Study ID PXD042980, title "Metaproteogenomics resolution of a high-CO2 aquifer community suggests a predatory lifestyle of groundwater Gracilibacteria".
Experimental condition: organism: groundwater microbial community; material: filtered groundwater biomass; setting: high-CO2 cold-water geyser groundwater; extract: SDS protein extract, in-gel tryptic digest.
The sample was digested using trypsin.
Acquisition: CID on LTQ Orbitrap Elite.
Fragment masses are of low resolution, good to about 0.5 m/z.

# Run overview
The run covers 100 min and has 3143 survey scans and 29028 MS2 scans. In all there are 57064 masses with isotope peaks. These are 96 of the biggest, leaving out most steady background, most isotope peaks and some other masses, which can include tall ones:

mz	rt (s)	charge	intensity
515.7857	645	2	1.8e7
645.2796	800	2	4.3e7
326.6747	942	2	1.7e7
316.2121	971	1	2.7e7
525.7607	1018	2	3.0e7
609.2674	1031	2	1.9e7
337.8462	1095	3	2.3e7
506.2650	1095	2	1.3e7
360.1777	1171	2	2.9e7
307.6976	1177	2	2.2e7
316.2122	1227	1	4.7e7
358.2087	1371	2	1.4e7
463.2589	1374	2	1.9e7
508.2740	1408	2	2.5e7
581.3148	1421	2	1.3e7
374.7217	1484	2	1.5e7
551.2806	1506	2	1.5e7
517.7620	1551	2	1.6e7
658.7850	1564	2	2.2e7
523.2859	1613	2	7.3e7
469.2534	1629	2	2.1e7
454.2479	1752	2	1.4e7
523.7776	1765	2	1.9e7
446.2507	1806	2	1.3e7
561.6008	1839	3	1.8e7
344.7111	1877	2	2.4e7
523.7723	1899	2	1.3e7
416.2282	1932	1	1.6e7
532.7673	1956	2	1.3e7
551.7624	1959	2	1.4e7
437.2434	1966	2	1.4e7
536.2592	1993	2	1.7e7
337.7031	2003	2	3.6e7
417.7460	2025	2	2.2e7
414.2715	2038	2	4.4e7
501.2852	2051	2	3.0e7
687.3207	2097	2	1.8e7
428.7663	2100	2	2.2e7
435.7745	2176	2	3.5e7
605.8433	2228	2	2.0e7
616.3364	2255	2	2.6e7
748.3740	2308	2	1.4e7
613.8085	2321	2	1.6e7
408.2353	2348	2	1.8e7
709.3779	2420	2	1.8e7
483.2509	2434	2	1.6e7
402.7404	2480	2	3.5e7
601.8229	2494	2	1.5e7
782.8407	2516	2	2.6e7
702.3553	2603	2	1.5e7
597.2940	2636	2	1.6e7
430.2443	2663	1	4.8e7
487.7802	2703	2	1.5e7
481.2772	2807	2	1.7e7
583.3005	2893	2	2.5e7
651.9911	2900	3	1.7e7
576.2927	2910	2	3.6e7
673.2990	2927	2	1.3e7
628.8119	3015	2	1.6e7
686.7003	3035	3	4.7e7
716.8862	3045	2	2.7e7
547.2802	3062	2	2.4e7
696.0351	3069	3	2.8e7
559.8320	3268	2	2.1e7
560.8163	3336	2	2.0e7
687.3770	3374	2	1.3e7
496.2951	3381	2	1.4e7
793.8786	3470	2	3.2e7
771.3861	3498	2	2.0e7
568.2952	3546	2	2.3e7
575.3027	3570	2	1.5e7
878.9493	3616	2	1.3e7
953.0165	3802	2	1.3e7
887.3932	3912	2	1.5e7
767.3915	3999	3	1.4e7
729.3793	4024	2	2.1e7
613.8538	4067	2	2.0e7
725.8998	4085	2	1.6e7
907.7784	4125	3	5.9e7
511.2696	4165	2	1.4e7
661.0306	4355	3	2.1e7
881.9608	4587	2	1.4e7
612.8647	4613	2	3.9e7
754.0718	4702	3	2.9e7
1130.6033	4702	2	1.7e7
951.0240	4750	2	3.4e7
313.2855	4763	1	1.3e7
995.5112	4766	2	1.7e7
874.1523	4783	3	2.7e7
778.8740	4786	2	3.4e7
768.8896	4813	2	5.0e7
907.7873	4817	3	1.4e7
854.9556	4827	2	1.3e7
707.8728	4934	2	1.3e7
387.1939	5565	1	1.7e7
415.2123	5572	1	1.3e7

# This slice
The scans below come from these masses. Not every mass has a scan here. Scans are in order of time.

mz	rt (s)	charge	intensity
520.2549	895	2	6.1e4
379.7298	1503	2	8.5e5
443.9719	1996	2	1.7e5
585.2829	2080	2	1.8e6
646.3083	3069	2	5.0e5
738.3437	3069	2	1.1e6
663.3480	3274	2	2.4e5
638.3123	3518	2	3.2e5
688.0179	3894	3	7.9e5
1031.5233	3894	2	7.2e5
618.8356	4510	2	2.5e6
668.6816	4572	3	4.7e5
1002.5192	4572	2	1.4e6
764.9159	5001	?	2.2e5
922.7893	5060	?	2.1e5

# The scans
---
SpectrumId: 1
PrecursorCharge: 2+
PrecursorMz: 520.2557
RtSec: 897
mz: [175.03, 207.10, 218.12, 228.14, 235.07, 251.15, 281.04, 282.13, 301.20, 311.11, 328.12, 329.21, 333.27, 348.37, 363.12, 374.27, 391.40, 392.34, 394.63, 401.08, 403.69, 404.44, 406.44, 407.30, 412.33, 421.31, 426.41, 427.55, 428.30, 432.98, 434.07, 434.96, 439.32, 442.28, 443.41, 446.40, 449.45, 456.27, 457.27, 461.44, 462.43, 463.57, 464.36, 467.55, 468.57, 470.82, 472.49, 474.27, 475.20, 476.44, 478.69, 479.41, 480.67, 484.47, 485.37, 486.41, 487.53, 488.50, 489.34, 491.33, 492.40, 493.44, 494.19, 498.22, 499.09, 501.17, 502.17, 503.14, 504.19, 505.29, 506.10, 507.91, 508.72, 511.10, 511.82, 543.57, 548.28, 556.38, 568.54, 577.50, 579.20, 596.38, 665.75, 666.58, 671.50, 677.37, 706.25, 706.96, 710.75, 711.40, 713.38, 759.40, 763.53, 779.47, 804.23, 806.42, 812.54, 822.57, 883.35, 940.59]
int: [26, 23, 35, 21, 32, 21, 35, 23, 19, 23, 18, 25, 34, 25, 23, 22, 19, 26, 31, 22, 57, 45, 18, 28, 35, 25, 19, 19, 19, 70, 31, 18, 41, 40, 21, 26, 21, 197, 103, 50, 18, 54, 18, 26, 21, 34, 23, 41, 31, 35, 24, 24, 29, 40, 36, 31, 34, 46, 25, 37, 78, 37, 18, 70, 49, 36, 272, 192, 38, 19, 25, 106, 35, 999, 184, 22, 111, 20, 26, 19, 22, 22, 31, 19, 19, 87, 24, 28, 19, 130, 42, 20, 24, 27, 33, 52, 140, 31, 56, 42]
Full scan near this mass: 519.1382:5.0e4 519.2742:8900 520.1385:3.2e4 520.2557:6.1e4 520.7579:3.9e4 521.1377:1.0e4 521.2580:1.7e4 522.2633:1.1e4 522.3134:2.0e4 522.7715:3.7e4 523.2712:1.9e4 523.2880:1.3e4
Proposed sequence: VGATYSQN(deam)AK
Certainty: good, 95%
Peak annotations: 333.27 [y3] | 461.44 [y4] | 462.43 [y4 iso1] | 492.40 [b5] | 511.10 [p-H2O++] | 548.28 [y5] | 711.40 [y6] | 812.54 [y7] | 822.57 [b8] | 940.59 [y9]

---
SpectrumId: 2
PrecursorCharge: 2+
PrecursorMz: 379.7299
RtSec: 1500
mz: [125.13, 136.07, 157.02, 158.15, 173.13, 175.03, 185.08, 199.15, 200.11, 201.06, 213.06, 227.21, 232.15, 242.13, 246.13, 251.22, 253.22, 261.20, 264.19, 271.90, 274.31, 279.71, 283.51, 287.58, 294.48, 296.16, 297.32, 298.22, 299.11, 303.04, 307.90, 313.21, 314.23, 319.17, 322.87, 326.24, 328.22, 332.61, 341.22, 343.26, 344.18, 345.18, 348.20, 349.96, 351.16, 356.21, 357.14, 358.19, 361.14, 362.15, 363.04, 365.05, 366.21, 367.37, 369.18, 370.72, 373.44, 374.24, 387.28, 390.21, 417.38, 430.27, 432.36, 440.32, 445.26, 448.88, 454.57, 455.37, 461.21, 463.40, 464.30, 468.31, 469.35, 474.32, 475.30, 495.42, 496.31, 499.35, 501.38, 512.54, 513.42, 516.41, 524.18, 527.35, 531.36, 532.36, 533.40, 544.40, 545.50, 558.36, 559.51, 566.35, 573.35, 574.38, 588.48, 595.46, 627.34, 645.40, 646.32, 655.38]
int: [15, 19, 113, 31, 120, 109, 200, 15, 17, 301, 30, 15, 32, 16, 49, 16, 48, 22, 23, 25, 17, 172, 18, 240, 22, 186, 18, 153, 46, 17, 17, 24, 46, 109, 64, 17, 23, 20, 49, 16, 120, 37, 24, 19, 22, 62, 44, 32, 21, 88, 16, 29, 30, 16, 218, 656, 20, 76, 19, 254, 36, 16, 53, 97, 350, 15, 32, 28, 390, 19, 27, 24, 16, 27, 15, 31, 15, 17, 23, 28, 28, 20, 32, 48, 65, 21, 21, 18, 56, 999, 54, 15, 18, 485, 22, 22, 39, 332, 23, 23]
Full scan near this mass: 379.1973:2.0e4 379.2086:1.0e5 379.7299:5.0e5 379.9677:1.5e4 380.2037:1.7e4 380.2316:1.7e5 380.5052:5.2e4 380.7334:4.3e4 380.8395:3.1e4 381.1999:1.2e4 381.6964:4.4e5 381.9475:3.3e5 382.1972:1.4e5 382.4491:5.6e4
Proposed sequence: ALLAASGR
Certainty: good, 95%
Peak annotations: 157.02 [y1-H2O or a2] | 175.03 [y1] | 185.08 [b2] | 232.15 [y2] | 287.58 [y6++] | 298.22 [b3] | 319.17 [y3] | 344.18 [y7++] | 369.18 [b4] | 370.72 [p-H2O++] | 390.21 [y4] | 440.32 [b5] | 461.21 [y5] | 527.35 [b6] | 574.38 [y6]

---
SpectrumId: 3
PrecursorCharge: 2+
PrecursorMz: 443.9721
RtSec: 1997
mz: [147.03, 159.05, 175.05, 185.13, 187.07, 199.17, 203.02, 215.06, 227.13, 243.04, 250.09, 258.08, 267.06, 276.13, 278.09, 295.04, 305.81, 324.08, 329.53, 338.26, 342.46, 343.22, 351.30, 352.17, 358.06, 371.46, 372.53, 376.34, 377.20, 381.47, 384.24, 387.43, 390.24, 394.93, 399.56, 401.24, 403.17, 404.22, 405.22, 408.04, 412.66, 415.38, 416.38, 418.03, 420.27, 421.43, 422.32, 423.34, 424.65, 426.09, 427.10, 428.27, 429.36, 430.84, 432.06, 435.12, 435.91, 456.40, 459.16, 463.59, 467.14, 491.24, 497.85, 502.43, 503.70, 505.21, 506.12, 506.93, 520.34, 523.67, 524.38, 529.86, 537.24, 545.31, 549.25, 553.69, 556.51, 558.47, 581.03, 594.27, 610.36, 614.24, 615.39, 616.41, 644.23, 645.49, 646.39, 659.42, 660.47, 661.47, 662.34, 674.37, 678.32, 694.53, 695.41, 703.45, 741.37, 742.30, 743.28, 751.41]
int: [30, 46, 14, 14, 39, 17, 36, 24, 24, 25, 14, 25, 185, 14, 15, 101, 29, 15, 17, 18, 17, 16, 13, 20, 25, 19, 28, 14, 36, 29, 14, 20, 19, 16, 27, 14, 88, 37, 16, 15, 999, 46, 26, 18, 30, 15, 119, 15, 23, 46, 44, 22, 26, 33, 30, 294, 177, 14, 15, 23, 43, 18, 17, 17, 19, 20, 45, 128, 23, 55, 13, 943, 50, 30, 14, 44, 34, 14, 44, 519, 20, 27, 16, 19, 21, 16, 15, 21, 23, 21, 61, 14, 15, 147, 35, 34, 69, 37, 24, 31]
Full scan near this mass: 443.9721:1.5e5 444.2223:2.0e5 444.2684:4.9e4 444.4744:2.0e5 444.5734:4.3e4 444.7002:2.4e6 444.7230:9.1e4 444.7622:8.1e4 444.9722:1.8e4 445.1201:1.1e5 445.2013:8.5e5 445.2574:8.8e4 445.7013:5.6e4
Proposed sequence: no reliable match

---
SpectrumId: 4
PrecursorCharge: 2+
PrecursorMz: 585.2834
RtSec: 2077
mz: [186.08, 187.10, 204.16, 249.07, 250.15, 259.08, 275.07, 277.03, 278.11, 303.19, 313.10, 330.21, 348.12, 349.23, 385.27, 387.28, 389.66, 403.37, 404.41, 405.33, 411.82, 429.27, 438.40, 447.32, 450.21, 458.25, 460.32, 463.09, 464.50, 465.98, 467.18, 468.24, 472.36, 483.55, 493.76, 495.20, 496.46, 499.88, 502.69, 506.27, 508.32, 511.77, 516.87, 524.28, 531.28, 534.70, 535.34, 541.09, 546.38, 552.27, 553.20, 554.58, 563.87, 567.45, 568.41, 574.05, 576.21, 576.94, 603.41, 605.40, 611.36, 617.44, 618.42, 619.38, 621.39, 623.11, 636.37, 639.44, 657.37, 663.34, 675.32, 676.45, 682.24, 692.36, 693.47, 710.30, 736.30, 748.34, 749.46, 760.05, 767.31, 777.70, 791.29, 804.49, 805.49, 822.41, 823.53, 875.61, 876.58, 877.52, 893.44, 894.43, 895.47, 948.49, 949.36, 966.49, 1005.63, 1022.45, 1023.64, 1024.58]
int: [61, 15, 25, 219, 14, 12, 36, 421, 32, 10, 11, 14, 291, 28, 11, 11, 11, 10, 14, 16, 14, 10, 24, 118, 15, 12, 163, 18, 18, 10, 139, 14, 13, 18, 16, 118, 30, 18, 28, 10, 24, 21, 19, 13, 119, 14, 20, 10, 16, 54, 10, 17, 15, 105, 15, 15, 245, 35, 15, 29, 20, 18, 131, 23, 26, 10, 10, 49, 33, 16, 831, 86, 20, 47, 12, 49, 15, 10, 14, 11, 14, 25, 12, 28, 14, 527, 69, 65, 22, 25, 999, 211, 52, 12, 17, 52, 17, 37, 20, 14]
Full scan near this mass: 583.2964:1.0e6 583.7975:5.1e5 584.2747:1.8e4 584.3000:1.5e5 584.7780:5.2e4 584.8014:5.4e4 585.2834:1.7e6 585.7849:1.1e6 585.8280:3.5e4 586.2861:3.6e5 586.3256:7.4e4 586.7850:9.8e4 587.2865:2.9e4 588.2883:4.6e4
Proposed sequence: FEAFGSAGQAGK
Certainty: firm, 99%
Peak annotations: 186.08 [y2-H2O] | 204.16 [y2] | 249.07 [a2] | 275.07 [y3] | 277.03 [b2] | 348.12 [b3] | 447.32 [y10++] | 460.32 [y5] | 467.18 [a4] | 495.20 [b4] | 511.77 [y11++] | 531.28 [y6] | 552.27 [b5] | 553.20 [b5 iso1] | 576.21 [p-H2O++] | 618.42 [y7] | 619.38 [y7 iso1] | 621.39 [b6-H2O] | 657.37 [y8-H2O] | 675.32 [y8] | 676.45 [y8 iso1] | 692.36 [b7-H2O] | 693.47 [b7-H2O iso1] | 710.30 [b7] | 804.49 [y9-H2O] | 805.49 [y9-H2O iso1] | 822.41 [y9] | 823.53 [y9 iso1] | 877.52 [b9-H2O] | 893.44 [y10] | 894.43 [y10 iso1] | 966.49 [b10] | 1022.45 [y11] | 1023.64 [y11 iso1]

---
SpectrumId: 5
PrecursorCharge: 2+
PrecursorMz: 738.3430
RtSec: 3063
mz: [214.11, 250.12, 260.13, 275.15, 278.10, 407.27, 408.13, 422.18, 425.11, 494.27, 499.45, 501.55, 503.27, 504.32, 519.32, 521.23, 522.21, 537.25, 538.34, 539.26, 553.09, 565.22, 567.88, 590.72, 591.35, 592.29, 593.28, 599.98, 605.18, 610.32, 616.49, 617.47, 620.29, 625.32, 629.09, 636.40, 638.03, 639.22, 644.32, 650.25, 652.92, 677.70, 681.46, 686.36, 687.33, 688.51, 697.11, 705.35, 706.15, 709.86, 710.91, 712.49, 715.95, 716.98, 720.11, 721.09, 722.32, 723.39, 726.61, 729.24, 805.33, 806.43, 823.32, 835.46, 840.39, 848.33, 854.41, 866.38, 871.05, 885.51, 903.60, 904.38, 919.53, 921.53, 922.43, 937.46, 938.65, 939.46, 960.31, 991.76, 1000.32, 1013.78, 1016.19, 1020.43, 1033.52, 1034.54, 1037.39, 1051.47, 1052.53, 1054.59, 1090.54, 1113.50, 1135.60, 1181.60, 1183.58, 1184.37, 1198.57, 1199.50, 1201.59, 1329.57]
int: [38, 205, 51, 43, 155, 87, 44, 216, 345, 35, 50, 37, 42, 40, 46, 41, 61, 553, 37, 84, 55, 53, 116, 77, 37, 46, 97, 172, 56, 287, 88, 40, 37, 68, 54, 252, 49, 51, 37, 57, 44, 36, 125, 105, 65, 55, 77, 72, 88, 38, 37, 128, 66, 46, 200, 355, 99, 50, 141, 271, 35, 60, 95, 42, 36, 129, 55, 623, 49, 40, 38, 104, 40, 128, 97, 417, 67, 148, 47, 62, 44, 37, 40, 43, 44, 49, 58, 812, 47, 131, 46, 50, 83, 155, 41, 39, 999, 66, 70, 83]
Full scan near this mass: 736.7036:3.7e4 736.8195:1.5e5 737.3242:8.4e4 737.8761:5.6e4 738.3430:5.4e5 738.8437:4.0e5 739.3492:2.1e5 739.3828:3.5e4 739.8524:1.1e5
Proposed sequence: NYFNAETVDFQK
Certainty: firm, 99%
Peak annotations: 250.12 [a2] | 260.13 [b2-H2O] | 275.15 [y2] | 278.10 [b2] | 407.27 [b3-H2O] | 422.18 [y3] | 425.11 [b3] | 519.32 [y4-H2O] | 521.23 [b4-H2O] | 522.21 [b4-NH3] | 537.25 [y4] | 538.34 [y4 iso1] | 539.26 [b4] | 592.29 [b5-H2O] | 593.28 [b5-NH3] | 599.98 [y10++] | 610.32 [b5] | 636.40 [y5] | 681.46 [y11++] | 729.24 [p-H2O++] | 823.32 [b7-NH3] | 840.39 [b7] | 848.33 [y7-H2O] | 866.38 [y7] | 919.53 [y8-H2O] | 937.46 [y8] | 938.65 [y8 iso1] | 939.46 [b8] | 1033.52 [y9-H2O] | 1034.54 [y9-NH3] | 1037.39 [b9-NH3] | 1051.47 [y9] | 1052.53 [y9 iso1] | 1054.59 [b9] | 1181.60 [y10-NH3] | 1183.58 [b10-H2O] | 1198.57 [y10] | 1199.50 [y10 iso1] | 1201.59 [b10] | 1329.57 [b11]

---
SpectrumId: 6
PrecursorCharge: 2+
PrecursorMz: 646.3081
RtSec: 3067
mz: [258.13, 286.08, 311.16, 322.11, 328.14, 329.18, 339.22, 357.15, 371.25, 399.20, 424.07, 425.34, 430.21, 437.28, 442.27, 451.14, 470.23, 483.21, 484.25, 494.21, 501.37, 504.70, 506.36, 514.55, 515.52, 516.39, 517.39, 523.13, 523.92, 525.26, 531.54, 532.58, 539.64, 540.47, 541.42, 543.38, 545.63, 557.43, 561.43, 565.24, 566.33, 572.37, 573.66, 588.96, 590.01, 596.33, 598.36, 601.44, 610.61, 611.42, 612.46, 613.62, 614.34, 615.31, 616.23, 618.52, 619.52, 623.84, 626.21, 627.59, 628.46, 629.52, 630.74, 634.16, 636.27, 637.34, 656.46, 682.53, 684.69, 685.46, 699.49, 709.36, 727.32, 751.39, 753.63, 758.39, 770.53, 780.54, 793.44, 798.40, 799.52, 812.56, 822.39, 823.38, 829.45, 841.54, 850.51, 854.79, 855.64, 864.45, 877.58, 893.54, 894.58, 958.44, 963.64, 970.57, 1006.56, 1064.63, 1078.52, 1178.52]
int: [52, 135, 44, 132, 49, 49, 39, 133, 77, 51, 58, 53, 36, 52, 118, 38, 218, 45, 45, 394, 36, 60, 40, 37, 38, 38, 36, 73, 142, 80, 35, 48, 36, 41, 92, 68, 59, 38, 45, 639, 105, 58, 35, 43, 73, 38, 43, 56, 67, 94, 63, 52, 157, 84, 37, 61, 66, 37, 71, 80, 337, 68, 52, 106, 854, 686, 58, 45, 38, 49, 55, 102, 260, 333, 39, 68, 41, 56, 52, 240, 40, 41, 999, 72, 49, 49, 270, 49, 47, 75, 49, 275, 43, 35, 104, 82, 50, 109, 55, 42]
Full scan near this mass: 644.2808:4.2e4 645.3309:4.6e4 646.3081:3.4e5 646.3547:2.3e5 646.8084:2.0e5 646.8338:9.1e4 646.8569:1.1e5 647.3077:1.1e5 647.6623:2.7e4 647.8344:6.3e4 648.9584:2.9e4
Proposed sequence: IGDLAWAAGDM(ox)R
Certainty: firm, 99%
Peak annotations: 258.13 [a3] | 286.08 [b3] | 322.11 [y2] | 371.25 [a4] | 399.20 [b4] | 437.28 [y3] | 442.27 [a5] | 470.23 [b5] | 494.21 [y4] | 565.24 [y5] | 566.33 [y5 iso1] | 636.27 [y6] | 656.46 [b6] | 709.36 [b7-H2O] | 727.32 [b7] | 798.40 [b8] | 799.52 [b8 iso1] | 822.39 [y7] | 823.38 [y7 iso1] | 893.54 [y8] | 894.58 [y8 iso1] | 970.57 [b10] | 1006.56 [y9] | 1178.52 [y11]

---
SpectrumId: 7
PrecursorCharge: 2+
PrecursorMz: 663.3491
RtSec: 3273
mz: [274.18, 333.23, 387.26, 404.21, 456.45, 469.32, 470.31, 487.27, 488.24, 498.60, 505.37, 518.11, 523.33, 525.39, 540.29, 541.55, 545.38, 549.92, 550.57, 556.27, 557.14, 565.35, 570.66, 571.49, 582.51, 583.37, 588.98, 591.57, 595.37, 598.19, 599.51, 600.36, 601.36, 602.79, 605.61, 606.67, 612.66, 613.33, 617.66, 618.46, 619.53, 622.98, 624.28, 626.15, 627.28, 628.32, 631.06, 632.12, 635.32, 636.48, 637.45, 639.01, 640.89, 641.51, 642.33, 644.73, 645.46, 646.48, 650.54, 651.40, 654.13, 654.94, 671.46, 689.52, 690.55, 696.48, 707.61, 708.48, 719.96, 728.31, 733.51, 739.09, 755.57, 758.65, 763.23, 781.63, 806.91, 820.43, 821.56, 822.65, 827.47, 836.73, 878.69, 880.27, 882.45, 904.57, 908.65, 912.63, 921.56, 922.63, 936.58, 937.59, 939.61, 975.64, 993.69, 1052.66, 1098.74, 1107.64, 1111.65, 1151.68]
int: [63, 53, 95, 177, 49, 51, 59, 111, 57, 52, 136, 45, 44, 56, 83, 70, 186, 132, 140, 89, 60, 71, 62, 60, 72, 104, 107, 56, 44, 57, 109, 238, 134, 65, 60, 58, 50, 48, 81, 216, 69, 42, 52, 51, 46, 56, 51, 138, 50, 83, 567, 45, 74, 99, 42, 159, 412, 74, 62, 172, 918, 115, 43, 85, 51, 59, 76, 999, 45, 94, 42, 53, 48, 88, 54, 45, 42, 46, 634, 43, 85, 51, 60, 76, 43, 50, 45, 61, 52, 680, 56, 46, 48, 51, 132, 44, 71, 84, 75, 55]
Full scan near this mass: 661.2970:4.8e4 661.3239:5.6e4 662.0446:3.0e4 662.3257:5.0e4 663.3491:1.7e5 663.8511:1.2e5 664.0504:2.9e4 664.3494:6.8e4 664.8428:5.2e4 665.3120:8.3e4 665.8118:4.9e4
Proposed sequence: MSNATLASYIVR
Certainty: firm, 99%
Peak annotations: 274.18 [y2] | 333.23 [b3] | 387.26 [b4-NH3 or y3] | 404.21 [b4] | 487.27 [b5-H2O] | 505.37 [b5] | 545.38 [y10-H2O++] | 550.57 [y4] | 588.98 [y11-H2O++] | 600.36 [b6-H2O] | 618.46 [b6] | 637.45 [y5] | 654.13 [p-H2O++] | 671.46 [b7-H2O] | 689.52 [b7] | 708.48 [y6] | 821.56 [y7] | 822.65 [y7 iso1] | 904.57 [y8-H2O] | 921.56 [b9-H2O] | 922.63 [y8] | 939.61 [b9] | 975.64 [y9-H2O] | 993.69 [y9] | 1052.66 [b10] | 1107.64 [y10] | 1151.68 [b11]

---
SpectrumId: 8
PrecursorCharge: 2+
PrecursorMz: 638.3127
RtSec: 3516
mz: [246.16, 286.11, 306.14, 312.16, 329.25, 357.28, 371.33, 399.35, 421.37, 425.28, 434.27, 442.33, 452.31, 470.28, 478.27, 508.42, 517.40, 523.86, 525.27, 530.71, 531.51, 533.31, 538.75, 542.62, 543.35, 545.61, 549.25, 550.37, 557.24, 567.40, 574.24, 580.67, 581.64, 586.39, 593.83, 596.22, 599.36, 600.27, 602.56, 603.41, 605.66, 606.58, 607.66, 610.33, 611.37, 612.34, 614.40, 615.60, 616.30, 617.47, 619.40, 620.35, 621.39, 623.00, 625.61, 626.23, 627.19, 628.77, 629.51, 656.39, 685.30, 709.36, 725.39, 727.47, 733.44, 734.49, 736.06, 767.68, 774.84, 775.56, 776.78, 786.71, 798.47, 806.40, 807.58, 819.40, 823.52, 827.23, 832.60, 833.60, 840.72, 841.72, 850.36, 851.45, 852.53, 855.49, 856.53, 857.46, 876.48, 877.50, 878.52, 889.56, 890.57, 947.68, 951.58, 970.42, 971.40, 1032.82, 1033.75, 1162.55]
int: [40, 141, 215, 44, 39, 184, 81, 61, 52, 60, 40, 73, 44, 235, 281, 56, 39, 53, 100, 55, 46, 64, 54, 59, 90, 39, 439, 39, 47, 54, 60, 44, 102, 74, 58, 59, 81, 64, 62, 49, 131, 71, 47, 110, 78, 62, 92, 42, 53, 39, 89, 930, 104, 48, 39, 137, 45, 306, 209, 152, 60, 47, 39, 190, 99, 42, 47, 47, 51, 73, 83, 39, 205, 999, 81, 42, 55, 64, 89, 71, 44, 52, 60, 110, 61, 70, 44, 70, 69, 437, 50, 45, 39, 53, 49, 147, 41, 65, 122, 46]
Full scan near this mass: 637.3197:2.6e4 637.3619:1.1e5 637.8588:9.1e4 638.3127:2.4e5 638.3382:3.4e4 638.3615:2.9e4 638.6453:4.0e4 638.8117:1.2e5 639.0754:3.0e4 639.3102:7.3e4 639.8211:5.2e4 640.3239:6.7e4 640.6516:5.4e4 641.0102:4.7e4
Against scan 6, the neutral mass is about 15.99 Da lighter. The peaks in common include scan 6's b3, b4, b5, b6, b7, b8 and b10. Moved by the same mass: scan 6's y2 to 306.14, y3 to 421.37, y4 to 478.27, y5 to 549.25, y6 to 620.35.
Proposed sequence: IGDLAWAAGDMR
Certainty: firm, 99%
Peak annotations: 286.11 [b3] | 306.14 [y2] | 371.33 [a4] | 399.35 [b4] | 421.37 [y3] | 442.33 [a5] | 452.31 [b5-H2O] | 470.28 [b5] | 478.27 [y4] | 549.25 [y5] | 550.37 [y5 iso1] | 620.35 [y6] | 621.39 [y6 iso1] | 629.51 [p-H2O++] | 656.39 [b6] | 709.36 [b7-H2O] | 727.47 [b7] | 798.47 [b8] | 806.40 [y7] | 807.58 [y7 iso1] | 855.49 [b9] | 856.53 [b9 iso1] | 877.50 [y8] | 878.52 [y8 iso1] | 970.42 [b10] | 971.40 [b10 iso1] | 1162.55 [y11]

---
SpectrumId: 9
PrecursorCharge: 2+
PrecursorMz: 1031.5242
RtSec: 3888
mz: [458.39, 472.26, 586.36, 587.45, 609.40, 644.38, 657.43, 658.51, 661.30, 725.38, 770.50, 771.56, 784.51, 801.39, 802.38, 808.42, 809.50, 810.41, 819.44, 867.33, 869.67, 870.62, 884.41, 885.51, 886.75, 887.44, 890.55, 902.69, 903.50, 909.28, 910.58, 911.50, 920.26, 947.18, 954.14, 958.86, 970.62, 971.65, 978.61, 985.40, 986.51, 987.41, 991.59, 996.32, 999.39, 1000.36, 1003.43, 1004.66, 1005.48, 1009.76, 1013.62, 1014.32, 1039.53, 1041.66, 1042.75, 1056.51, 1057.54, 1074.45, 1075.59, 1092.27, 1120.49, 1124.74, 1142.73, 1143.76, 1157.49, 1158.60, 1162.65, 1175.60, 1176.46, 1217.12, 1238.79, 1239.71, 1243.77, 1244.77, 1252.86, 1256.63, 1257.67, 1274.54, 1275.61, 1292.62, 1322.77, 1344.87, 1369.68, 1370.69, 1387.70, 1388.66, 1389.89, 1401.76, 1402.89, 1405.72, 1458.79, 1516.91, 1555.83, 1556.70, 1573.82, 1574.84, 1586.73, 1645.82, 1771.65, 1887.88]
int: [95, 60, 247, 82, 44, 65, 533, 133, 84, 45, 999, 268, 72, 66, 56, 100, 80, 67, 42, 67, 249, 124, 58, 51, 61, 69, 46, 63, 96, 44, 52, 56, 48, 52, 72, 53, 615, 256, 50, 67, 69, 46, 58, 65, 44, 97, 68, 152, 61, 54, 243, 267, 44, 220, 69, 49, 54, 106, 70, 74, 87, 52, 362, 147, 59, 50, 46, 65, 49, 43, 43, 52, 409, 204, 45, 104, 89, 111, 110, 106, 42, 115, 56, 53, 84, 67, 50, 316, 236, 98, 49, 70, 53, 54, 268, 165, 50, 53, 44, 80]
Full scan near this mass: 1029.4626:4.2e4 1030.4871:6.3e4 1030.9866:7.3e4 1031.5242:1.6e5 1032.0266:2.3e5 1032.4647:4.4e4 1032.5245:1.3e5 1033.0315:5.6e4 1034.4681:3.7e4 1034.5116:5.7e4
Proposed sequence: TSDNAGDGTTTATVLAQAIVR
Certainty: firm, 99%
Peak annotations: 458.39 [y4] | 472.26 [b5-NH3] | 586.36 [y5] | 587.45 [y5 iso1] | 657.43 [y6] | 658.51 [y6 iso1] | 661.30 [b7] | 770.50 [y7] | 771.56 [y7 iso1] | 801.39 [b9-H2O] | 819.44 [b9] | 869.67 [y8] | 870.62 [y8 iso1] | 920.26 [b10] | 970.62 [y9] | 971.65 [y9 iso1] | 1003.43 [b11-H2O] | 1041.66 [y10] | 1042.75 [y10 iso1] | 1074.45 [b12-H2O] | 1075.59 [b12-H2O iso1] | 1124.74 [y11-H2O] | 1142.73 [y11] | 1143.76 [y11 iso1] | 1175.60 [b13-H2O] | 1243.77 [y12] | 1244.77 [y12 iso1] | 1274.54 [b14-H2O] | 1275.61 [b14-H2O iso1] | 1292.62 [b14] | 1344.87 [y13] | 1387.70 [b15-H2O] | 1401.76 [y14] | 1402.89 [y14 iso1] | 1405.72 [b15] | 1458.79 [b16-H2O] | 1516.91 [y15] | 1555.83 [y16-H2O] | 1556.70 [y16-H2O iso1] | 1573.82 [y16] | 1574.84 [y16 iso1] | 1586.73 [b17-H2O] | 1887.88 [b20]

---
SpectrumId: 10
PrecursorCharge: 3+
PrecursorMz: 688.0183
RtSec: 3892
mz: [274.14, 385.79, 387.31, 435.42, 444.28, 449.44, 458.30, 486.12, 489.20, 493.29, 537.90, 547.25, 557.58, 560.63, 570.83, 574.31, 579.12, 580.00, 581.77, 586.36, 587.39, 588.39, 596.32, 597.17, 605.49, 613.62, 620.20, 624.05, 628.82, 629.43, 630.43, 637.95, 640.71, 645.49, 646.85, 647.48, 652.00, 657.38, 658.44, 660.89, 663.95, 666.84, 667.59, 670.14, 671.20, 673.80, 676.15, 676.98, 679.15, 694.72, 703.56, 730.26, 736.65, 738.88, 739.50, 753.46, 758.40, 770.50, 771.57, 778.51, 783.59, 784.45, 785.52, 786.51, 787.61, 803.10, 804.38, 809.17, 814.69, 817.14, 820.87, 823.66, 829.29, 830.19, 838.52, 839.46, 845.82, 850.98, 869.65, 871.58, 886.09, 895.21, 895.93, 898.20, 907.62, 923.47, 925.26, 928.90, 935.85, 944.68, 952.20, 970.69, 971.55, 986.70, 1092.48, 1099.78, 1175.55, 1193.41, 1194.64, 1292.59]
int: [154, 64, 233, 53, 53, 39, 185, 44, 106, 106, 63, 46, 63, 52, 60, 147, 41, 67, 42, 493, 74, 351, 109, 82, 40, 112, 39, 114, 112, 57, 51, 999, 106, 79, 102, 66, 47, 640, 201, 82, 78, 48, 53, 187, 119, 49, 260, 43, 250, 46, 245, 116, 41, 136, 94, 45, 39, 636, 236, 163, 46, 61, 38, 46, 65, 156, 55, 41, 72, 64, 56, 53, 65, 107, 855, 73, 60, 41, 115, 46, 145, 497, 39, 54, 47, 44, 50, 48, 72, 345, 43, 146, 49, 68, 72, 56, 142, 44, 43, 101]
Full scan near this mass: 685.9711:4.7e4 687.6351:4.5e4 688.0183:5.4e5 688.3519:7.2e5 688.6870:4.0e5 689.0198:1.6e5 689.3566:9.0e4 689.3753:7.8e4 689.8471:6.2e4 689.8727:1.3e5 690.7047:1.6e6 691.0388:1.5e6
The same neutral mass as scan 9, in a different charge state and at about the same time. Recurring here: that scan's b14, y4, y5, y6, y7, y8 and y9.
Proposed sequence: TSDNAGDGTTTATVLAQAIVR
Certainty: firm, 99%
Peak annotations: 274.14 [y2] | 387.31 [y3] | 458.30 [y4] | 489.20 [b5] | 586.36 [y5] | 587.39 [y5 iso1] | 588.39 [b13-H2O++] | 637.95 [b14-H2O++] | 646.85 [b14++] | 657.38 [y6] | 658.44 [y6 iso1] | 703.56 [b15++] | 738.88 [b16++] | 753.46 [y7-NH3] | 770.50 [y7] | 771.57 [y7 iso1] | 778.51 [y16-H2O++] | 787.61 [y16++] | 803.10 [b17++] | 838.52 [b18++] | 869.65 [y8] | 886.09 [b19-H2O++] | 895.21 [b19++] | 944.68 [b20++] | 970.69 [y9] | 971.55 [y9 iso1] | 1092.48 [b12] | 1193.41 [b13] | 1292.59 [b14]

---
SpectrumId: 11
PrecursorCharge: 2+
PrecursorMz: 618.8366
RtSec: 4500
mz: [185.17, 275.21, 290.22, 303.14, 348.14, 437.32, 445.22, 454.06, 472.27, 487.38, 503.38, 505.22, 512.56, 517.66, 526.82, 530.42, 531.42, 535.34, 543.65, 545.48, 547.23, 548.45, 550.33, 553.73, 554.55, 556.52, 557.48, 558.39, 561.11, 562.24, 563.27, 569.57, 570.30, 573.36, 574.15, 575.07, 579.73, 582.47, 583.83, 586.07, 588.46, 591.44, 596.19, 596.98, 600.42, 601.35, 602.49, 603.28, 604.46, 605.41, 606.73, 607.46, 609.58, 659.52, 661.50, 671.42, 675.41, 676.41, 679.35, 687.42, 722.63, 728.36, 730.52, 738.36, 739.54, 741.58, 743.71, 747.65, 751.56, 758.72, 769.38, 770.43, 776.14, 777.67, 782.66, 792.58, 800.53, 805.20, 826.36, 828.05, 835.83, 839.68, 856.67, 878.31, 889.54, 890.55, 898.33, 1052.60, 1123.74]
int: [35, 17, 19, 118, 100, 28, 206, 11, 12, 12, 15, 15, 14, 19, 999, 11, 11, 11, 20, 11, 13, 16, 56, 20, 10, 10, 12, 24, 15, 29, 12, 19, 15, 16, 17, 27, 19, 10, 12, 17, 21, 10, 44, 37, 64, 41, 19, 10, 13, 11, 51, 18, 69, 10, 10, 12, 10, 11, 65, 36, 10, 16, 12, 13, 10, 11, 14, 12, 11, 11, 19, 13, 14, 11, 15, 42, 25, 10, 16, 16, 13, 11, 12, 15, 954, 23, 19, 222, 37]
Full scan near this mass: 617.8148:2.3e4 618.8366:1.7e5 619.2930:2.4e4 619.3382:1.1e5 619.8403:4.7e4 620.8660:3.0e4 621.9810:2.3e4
Proposed sequence: IAYPLELFDR
Certainty: firm, 99%
Peak annotations: 185.17 [b2] | 348.14 [b3] | 437.32 [y3] | 445.22 [b4] | 526.82 [y8++] | 550.33 [y4] | 558.39 [b5] | 562.24 [y9++] | 679.35 [y5] | 687.42 [b6] | 792.58 [y6] | 800.53 [b7] | 889.54 [y7] | 890.55 [y7 iso1] | 1052.60 [y8] | 1123.74 [y9]

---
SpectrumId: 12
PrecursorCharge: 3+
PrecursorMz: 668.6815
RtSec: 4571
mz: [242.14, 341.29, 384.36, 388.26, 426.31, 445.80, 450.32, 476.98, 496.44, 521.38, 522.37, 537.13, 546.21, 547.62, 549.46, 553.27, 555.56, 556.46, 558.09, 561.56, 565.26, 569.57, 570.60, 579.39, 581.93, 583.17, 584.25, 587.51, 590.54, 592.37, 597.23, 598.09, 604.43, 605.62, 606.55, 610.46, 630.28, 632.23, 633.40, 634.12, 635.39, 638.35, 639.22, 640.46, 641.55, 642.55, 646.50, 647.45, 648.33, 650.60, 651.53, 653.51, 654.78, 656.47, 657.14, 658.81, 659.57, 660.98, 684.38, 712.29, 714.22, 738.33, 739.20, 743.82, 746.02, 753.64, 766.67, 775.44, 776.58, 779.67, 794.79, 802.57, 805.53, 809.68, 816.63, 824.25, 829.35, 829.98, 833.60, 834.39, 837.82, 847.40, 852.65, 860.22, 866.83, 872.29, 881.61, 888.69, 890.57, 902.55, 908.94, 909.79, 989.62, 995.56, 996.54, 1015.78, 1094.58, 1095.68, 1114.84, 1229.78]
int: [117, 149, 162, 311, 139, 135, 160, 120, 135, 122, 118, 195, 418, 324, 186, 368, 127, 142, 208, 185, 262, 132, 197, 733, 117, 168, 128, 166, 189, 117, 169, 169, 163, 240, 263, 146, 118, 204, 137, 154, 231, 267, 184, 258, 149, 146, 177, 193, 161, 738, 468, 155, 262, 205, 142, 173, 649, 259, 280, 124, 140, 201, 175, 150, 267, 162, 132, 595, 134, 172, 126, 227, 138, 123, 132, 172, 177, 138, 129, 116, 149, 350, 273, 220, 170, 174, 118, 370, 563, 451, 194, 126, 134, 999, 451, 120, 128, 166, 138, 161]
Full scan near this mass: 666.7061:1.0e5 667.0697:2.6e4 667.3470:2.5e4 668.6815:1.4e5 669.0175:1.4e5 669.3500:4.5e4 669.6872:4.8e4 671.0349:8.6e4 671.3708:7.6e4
Proposed sequence: AISELGIYPAVDPLDSTSR
Certainty: firm, 99%
Peak annotations: 388.26 [y7++] | 450.32 [y4] | 553.27 [b6-H2O] | 558.09 [b11++] | 565.26 [y5] | 579.39 [y11++] | 660.98 [y12++] | 684.38 [b7] | 746.02 [y14++] | 775.44 [y7] | 776.58 [y7 iso1] | 802.57 [y15++] | 847.40 [b8] | 890.57 [y8]

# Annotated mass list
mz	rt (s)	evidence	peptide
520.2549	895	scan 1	VGATYSQN(deam)AK
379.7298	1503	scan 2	ALLAASGR
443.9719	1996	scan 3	no label
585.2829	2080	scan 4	FEAFGSAGQAGK
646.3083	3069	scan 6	IGDLAWAAGDM(ox)R
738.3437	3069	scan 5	NYFNAETVDFQK
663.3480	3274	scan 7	MSNATLASYIVR
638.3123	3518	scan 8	IGDLAWAAGDMR
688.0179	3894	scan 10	TSDNAGDGTTTATVLAQAIVR
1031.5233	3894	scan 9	TSDNAGDGTTTATVLAQAIVR
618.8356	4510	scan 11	IAYPLELFDR
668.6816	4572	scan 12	AISELGIYPAVDPLDSTSR
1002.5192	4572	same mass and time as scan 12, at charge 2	AISELGIYPAVDPLDSTSR
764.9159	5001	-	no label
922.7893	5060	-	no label